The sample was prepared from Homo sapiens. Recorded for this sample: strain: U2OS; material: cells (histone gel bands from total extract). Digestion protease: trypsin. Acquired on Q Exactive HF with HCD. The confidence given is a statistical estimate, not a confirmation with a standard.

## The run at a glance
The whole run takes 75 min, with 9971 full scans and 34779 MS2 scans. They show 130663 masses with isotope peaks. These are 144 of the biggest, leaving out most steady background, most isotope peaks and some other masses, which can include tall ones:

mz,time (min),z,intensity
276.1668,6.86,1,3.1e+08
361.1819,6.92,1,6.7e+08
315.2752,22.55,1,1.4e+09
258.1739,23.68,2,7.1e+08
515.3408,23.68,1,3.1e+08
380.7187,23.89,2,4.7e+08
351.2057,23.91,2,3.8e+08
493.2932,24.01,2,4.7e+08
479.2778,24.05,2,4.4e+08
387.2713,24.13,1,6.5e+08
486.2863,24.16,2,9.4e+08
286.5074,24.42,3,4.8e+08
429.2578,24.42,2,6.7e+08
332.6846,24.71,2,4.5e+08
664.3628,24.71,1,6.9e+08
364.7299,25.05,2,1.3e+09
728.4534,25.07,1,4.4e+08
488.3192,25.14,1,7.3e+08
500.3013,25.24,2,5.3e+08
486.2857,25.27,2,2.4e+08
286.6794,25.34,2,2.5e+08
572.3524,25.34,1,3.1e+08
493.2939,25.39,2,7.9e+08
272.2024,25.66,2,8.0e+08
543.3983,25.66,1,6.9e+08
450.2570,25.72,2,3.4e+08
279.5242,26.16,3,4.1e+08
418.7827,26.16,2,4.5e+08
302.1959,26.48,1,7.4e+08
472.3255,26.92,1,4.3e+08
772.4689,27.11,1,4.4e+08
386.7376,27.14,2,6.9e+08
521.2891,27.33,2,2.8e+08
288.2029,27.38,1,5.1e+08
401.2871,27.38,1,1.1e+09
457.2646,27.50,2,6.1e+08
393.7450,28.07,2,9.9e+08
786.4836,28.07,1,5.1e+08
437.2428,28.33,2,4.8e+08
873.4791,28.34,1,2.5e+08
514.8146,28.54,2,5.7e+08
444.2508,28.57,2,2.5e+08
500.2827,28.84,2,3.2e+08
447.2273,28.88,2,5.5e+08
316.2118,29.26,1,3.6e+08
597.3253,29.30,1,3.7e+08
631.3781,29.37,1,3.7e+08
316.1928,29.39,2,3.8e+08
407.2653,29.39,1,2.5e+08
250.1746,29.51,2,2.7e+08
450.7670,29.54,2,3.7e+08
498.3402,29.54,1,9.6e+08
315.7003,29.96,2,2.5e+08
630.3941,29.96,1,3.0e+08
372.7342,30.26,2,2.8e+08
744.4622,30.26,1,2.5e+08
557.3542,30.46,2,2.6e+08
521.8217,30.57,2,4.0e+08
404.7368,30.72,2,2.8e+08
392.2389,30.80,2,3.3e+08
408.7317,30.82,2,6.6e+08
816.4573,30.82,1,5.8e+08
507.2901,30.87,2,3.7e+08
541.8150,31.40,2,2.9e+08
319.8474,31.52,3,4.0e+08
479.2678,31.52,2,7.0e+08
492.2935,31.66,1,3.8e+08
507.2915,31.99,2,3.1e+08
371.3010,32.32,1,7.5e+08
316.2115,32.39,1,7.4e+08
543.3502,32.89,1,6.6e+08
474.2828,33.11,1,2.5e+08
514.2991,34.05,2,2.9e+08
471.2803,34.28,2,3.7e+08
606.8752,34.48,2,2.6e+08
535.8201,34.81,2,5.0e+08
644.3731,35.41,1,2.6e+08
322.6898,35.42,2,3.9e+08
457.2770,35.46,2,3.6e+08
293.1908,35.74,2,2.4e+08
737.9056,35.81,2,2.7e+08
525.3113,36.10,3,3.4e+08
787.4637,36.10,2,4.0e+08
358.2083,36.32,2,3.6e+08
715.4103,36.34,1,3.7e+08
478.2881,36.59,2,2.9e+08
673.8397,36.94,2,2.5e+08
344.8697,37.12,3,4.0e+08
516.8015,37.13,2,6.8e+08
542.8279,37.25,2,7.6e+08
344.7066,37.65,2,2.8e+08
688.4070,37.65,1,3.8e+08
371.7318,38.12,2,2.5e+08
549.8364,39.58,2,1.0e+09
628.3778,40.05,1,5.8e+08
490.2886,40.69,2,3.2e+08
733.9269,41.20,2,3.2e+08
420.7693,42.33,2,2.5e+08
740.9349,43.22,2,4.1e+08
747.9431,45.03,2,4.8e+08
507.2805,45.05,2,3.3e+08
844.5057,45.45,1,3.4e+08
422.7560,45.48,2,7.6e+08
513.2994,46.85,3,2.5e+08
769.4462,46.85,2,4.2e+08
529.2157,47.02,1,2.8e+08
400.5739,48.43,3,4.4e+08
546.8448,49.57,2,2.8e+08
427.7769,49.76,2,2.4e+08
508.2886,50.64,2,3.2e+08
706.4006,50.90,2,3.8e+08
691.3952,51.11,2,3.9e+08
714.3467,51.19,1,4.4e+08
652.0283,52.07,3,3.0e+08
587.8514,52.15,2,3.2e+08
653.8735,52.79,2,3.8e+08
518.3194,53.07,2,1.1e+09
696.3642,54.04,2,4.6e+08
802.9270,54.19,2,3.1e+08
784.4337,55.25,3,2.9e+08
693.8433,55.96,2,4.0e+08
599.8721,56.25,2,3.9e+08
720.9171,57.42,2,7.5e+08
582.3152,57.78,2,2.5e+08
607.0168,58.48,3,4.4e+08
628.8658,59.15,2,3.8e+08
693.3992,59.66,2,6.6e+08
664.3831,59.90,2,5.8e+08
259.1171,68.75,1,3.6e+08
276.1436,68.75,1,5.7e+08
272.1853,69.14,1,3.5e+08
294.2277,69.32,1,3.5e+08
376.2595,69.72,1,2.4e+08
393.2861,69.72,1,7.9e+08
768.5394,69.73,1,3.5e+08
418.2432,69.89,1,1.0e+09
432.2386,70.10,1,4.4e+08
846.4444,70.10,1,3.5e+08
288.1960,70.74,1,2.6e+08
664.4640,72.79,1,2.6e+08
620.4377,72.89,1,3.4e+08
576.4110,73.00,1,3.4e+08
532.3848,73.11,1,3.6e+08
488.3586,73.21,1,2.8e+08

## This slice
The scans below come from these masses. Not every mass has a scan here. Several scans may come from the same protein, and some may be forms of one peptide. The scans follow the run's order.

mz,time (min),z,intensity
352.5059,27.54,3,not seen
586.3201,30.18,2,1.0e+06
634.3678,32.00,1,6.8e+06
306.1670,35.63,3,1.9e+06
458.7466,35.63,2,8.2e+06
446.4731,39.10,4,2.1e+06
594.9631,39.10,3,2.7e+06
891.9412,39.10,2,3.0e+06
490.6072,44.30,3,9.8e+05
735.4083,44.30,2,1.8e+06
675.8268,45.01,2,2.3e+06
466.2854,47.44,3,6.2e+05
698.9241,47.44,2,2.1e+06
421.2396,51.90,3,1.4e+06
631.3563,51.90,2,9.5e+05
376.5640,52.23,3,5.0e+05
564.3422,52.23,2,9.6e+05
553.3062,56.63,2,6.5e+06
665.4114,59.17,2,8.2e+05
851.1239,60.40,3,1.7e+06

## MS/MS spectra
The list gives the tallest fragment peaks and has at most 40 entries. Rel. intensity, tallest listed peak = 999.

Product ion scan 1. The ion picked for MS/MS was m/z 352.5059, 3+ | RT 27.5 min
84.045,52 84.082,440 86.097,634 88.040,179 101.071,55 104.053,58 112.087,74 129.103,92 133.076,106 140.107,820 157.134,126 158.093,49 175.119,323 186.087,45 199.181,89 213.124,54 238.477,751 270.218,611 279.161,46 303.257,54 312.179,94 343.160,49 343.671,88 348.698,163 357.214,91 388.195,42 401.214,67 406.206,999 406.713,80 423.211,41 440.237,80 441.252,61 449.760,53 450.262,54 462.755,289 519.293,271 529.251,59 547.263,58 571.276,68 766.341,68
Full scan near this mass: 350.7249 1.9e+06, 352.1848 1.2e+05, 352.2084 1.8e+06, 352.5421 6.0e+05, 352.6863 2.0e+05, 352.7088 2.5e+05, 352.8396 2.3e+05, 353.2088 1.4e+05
Peak annotations:
175.12	y1+ +R
312.18	y2+ +H
440.24	y3+ +Q
571.28	y4+ +M
343.16	y5++ +N
158.09	y1-NH3+
423.21	y3-NH3+
88.04	a1+
84.05	Q-NH3 immonium
101.07	Q immonium
104.05	M immonium
112.09	R-NH3 immonium
Likeliest peptide: DK[Propionyl]ANMQHR [possible]

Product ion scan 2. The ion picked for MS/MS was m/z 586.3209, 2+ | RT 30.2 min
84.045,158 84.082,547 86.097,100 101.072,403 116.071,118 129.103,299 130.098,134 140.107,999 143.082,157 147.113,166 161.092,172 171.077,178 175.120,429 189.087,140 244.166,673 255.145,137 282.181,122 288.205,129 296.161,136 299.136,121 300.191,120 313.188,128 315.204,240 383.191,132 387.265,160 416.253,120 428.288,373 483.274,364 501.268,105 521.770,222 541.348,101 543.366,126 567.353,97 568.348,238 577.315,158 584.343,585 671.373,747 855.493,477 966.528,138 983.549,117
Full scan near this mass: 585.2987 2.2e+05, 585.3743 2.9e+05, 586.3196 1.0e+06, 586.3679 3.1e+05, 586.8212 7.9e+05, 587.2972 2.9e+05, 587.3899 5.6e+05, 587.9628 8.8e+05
Peak annotations:
147.11	y1+ +K
244.17	y2+ +P
315.20	y3+ +A
416.25	y4+ +T
584.34	y6+ +PA
671.37	y7+ +S
855.49	y8+ +K[Propionyl]
983.55	y9+ +Q
189.09	b2+ +ST
501.27	b4+ +QK[Propionyl]
129.10	y1-H2O+
966.53	y9-NH3+
483.27	y9-H2O++
171.08	b2-H2O+
299.14	b3-H2O+
161.09	a2+
577.32	precursor-H2O++
313.19	int(QK[Propionyl])
84.05	Q-NH3 immonium
84.08	K-NH3 immonium
101.07	Q immonium
Likeliest peptide: STQK[Propionyl]SPATAPK [probable]

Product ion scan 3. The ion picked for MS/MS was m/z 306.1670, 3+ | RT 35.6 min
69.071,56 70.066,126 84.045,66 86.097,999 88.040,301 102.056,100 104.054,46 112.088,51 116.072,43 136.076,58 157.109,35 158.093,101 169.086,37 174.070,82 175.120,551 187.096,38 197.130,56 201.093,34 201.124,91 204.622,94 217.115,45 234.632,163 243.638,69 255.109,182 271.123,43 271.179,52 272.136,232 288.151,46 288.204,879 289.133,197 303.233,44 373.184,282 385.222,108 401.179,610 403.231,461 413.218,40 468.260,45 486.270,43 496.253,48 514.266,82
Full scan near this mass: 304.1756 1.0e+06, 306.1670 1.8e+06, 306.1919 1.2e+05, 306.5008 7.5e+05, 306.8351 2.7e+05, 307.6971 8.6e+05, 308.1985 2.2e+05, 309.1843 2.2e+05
Peak annotations:
175.12	y1+ +R
288.20	y2+ +L
403.23	y3+ +D
272.14	b2+ +DR
401.18	b3+ +E
201.09	b3++
514.27	b4+ +L
157.11	y1-H2O+
158.09	y1-NH3+
271.18	y2-NH3+
385.22	y3-H2O+
255.11	b2-NH3+
496.25	b4-H2O+
88.04	a1+
373.18	a3+
486.27	a4+
84.05	E-H2O immonium
86.10	L/I immonium
102.06	E immonium
112.09	R-NH3 immonium
Likeliest peptide: DRELDLR [confident]

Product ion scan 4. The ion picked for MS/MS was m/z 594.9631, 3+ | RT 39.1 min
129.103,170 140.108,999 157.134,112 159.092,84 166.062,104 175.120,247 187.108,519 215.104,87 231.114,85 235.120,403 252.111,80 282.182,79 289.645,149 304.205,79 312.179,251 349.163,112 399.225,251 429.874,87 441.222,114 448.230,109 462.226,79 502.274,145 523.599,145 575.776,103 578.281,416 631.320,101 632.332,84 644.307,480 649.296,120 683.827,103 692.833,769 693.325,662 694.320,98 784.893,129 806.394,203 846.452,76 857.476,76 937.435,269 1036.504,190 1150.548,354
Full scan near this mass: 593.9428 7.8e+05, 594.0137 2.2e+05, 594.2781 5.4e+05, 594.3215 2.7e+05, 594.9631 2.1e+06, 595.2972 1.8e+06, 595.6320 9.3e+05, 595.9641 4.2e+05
Peak annotations:
175.12	y1+ +R
312.18	y2+ +H
441.22	y3+ +E
578.28	y4+ +H
289.65	y4++
806.39	y6+ +ID
937.44	y7+ +M
1036.50	y8+ +V
1150.55	y9+ +N
575.78	y9++
644.31	y10++ +H
692.83	y11++ +P
462.23	y11+++
784.89	y12++ +K[Propionyl]
523.60	y12+++
215.10	b2+ +DV
399.23	b3+ +K[Propionyl]
846.45	b7+
683.83	y11-H2O++
187.11	a2+
235.12	int(PH)
252.11	int(HN)
282.18	int(K[Propionyl]P)
349.16	int(PHN)
448.23	int(PHNV)
Likeliest peptide: DVK[Propionyl]PHNVMIDHEHR [probable]

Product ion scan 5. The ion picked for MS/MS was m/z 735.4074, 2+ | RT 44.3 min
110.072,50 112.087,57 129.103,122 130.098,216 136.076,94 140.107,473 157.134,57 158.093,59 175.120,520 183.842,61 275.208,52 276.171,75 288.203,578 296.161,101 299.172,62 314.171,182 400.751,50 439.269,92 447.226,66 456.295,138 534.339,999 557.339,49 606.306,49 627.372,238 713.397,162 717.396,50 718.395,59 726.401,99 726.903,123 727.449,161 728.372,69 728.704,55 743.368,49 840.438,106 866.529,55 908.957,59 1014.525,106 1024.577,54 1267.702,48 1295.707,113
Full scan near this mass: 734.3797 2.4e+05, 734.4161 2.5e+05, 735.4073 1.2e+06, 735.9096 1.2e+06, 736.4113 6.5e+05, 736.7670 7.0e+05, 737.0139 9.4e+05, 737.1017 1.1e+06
Peak annotations:
175.12	y1+ +R
456.30	y4+ +PLA
557.34	y5+ +T
727.45	y7+ +GL
534.34	y9++ +K[Propionyl]R
627.37	y11++ +AD
743.37	b6+
1014.53	b9+ +GLT
1295.71	b12+ +PLA
158.09	y1-NH3+
439.27	y4-NH3+
866.53	y8-NH3+
1267.70	a12+
726.40	precursor-H2O++
726.90	precursor-NH3++
112.09	R-NH3 immonium
Likeliest peptide: SEADK[Propionyl]RGLTPLAR [probable]

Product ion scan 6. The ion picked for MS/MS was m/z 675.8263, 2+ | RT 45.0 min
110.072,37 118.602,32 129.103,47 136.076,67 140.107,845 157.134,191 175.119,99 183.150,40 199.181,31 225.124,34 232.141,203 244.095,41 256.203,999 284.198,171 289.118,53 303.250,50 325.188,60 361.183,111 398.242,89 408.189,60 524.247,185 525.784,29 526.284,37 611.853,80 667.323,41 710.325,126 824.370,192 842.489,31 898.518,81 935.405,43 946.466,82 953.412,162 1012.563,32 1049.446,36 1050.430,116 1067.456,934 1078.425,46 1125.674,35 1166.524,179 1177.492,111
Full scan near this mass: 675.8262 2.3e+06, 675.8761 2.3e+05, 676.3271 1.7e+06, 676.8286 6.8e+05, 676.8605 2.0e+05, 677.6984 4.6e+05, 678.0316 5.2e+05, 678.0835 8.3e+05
Peak annotations:
175.12	y1+ +R
232.14	y2+ +G
361.18	y3+ +E
524.25	y4+ +Y
710.33	y5+ +W
824.37	y6+ +N
953.41	y7+ +E
1067.46	y8+ +N
1166.52	y9+ +V
284.20	b2+ +K[Propionyl]V
398.24	b3+ +N
935.41	y7-H2O+
1049.45	y8-H2O+
1050.43	y8-NH3+
157.13	a1+
256.20	a2+
244.10	int(NE)
136.08	Y immonium
Likeliest peptide: K[Propionyl]VNENWYEGR [probable]

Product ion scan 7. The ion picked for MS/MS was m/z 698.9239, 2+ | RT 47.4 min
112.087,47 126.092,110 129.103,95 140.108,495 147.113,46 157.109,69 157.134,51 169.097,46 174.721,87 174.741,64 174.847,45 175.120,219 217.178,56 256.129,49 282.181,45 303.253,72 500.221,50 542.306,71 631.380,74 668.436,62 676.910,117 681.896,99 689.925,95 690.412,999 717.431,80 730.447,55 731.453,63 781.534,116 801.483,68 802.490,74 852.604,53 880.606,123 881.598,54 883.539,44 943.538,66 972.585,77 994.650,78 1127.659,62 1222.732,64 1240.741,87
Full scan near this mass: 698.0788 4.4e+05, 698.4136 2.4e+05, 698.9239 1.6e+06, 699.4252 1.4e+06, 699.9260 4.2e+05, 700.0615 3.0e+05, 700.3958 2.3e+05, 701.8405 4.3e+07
Peak annotations:
175.12	y1+ +R
943.54	y8+
1127.66	y9+ +K[Propionyl]
1240.74	y10+ +L
781.53	b6+
880.61	b7+ +V
994.65	b8+ +N
1222.73	b10+ +NN
157.11	y1-H2O+
500.22	y4-NH3+
852.60	a7+
689.93	precursor-H2O++
690.41	precursor-NH3++
112.09	R-NH3 immonium
Likeliest peptide: RLK[Propionyl]TLLVNNNR [probable]

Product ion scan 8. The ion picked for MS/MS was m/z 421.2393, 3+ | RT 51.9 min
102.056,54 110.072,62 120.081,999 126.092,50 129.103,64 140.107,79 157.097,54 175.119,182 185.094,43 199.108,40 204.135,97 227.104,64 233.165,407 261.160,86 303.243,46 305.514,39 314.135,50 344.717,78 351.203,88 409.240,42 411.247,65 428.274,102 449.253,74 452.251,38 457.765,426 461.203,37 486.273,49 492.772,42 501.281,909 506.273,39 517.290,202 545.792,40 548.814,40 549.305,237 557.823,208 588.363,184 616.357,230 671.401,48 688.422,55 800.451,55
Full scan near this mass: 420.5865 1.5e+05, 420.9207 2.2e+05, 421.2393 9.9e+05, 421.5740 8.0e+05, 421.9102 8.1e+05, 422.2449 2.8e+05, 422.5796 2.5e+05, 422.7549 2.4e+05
Peak annotations:
175.12	y1+ +R
428.27	y3+ +PR
688.42	y5+ +FI
344.72	y5++
409.24	y6++ +E
457.77	y7++ +P
305.51	y7+++
501.28	y8++ +S
557.82	y9++ +L
261.16	b2+ +FL
411.25	y3-NH3+
671.40	y5-NH3+
449.25	y7-NH3++
492.77	y8-NH3++
548.81	y9-H2O++
549.31	y9-NH3++
233.17	a2+
157.10	int(SP-CO)
185.09	int(SP)
199.11	int(PE-CO)
227.10	int(PE)
314.14	int(SPE)
461.20	int(SPEF)
102.06	E immonium
120.08	F immonium
Likeliest peptide: FLSPEFIPRR [confident]

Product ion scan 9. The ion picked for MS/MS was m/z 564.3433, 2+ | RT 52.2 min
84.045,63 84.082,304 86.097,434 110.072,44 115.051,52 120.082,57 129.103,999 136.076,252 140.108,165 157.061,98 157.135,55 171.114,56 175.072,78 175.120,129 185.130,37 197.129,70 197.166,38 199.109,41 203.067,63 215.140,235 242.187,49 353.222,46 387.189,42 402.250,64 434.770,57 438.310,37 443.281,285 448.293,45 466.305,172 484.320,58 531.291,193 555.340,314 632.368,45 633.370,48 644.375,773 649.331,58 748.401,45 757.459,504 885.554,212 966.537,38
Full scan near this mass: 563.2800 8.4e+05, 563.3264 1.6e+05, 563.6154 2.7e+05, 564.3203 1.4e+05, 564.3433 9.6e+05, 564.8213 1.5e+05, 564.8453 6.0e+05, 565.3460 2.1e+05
Peak annotations:
175.12	y1+ +R
402.25	y3+ +NL
531.29	y4+ +E
644.38	y5+ +L
757.46	y6+ +I
885.55	y7+ +K
443.28	y7++
484.32	b4+
434.77	y7-NH3++
353.22	b3-H2O+
466.31	b4-H2O+
215.14	a2+
555.34	precursor-H2O++
242.19	int(IK)
84.05	E-H2O immonium
84.08	K-NH3 immonium
86.10	L/I immonium
Likeliest peptide: EIKILENLR [confident]

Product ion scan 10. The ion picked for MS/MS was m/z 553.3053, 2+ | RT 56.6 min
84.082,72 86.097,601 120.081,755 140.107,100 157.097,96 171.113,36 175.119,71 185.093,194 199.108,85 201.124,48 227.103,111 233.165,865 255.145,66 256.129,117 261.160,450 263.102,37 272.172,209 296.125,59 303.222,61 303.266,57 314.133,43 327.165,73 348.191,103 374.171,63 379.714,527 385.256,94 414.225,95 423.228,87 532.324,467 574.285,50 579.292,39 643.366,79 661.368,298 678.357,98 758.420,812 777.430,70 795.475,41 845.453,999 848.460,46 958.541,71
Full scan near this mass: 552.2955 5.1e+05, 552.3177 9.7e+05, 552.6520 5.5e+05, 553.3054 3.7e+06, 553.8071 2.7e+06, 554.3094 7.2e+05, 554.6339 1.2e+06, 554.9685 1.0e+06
Relative to scan 8, the neutral mass is about 156.10 Da lighter. Shared peaks include scan 8's b2+ and y1+. Moved by the same mass, divided by the ion's charge: that scan's y3+ to 272.17 (y2+ here), y5+ to 532.32 (y4+ here), y7++ to 379.71 (y6++ here), y8++ to 423.23 (y7++ here).
Peak annotations:
175.12	y1+ +R
272.17	y2+ +P
385.26	y3+ +I
532.32	y4+ +F
661.37	y5+ +E
758.42	y6+ +P
379.71	y6++
845.45	y7+ +S
423.23	y7++
958.54	y8+ +L
261.16	b2+ +FL
348.19	b3+ +S
574.29	b5+ +PE
255.15	y2-NH3+
414.23	y7-H2O++
233.17	a2+
157.10	int(SP-CO)
185.09	int(SP)
199.11	int(PE-CO)
201.12	int(LS)
227.10	int(PE)
296.13	int(SPE-H2O)
314.13	int(SPE)
374.17	int(PEF)
86.10	L/I immonium
120.08	F immonium
Likeliest peptide: FLSPEFIPR [confident]

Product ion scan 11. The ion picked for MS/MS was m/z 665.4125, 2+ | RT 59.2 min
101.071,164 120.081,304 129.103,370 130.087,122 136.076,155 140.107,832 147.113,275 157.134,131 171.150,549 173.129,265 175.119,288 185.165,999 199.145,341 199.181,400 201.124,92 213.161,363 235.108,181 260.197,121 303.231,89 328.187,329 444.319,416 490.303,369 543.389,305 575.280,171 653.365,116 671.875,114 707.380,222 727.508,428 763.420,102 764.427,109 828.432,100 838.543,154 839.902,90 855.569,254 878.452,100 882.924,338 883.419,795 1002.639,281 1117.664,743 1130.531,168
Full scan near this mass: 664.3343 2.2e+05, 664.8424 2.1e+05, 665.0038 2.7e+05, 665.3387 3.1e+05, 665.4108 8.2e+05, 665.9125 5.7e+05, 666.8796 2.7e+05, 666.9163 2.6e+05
Peak annotations:
147.11	y1+ +K
260.20	y2+ +L
444.32	y3+ +K[Propionyl]
543.39	y4+ +V
727.51	y5+ +K[Propionyl]
855.57	y6+ +Q
1002.64	y7+ +F
1117.66	y8+ +D
213.16	b2+ +VL
328.19	b3+ +D
129.10	y1-H2O+
130.09	y1-NH3+
838.54	y6-NH3+
185.17	a2+
575.28	int(DFQK[Propionyl])
101.07	Q immonium
120.08	F immonium
Likeliest peptide: VLDFQK[Propionyl]VK[Propionyl]LK [probable]

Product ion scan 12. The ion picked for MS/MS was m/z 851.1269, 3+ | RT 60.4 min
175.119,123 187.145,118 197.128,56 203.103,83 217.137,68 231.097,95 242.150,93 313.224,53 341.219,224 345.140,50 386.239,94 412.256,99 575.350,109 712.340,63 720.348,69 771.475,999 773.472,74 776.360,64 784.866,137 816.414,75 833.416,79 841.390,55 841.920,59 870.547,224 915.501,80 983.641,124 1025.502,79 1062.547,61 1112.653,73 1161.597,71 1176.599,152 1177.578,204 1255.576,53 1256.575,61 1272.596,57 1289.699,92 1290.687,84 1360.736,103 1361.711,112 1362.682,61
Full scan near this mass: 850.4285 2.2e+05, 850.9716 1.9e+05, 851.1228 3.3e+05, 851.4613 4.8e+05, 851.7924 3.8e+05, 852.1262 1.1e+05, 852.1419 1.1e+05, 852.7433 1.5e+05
Peak annotations:
175.12	y1+ +R
575.35	y5+
771.48	y7+ +PV
386.24	y7++
870.55	y8+ +V
983.64	y9+ +I
1112.65	y10+ +E
231.10	b2+ +TE
345.14	b3+ +N
1255.58	b11+
720.35	b12++ +K[Propionyl]
784.87	b13++ +E
776.36	b13-NH3++
203.10	a2+
197.13	int(VP)
1256.58	b11+ 13C
Likeliest peptide: TENAQK[Propionyl]AGHFDK[Propionyl]EIVPVLVSTR [unlikely]

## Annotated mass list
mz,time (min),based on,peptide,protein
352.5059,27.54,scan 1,DK[Propionyl]ANMQHR (only a guess),"HNRNPH1 (or a close relative), if the peptide is right"
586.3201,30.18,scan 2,STQK[Propionyl]SPATAPK,ARHGAP1
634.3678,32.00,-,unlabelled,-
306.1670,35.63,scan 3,DRELDLR,SNRPA1
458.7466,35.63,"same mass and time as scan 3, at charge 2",DRELDLR,SNRPA1
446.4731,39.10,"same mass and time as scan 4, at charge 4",DVK[Propionyl]PHNVMIDHEHR,CSNK2A1 (or a close relative)
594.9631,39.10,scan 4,DVK[Propionyl]PHNVMIDHEHR,CSNK2A1 (or a close relative)
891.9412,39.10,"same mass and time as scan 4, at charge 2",DVK[Propionyl]PHNVMIDHEHR,CSNK2A1 (or a close relative)
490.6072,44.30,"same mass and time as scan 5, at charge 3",SEADK[Propionyl]RGLTPLAR,ACAT2
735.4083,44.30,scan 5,SEADK[Propionyl]RGLTPLAR,ACAT2
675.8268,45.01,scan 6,K[Propionyl]VNENWYEGR,SORBS3
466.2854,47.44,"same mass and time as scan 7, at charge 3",RLK[Propionyl]TLLVNNNR,SNRPA1
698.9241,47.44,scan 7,RLK[Propionyl]TLLVNNNR,SNRPA1
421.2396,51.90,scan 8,FLSPEFIPRR,MRPL19
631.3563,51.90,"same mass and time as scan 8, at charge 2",FLSPEFIPRR,MRPL19
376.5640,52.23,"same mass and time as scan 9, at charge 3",EIKILENLR,CSNK2A1 (or a close relative)
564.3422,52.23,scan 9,EIKILENLR,CSNK2A1 (or a close relative)
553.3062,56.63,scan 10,FLSPEFIPR,MRPL19
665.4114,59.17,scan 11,VLDFQK[Propionyl]VK[Propionyl]LK,SNRPA1
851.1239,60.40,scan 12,TENAQK[Propionyl]AGHFDK[Propionyl]EIVPVLVSTR (only a guess),"ACAT2, if the peptide is right"

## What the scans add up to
- Scans 3, 7 and 11: 3 peptides of U2 small nuclear ribonucleoprotein A' (SNRPA1, P09661). These scans cover residues 21-27, 65-75 and 144-153 of its 255 residues.
- Scans 4 and 9: 2 peptides of Casein kinase II subunit alpha (CSNK2A1, P68400). These scans cover residues 81-89 and 156-169 of its 391 residues. Each could also come from a close relative.
- Scans 8 and 10: 2 peptides of Large ribosomal subunit protein bL19m (MRPL19, P49406). These scans cover residues 75-84 of its 292 residues.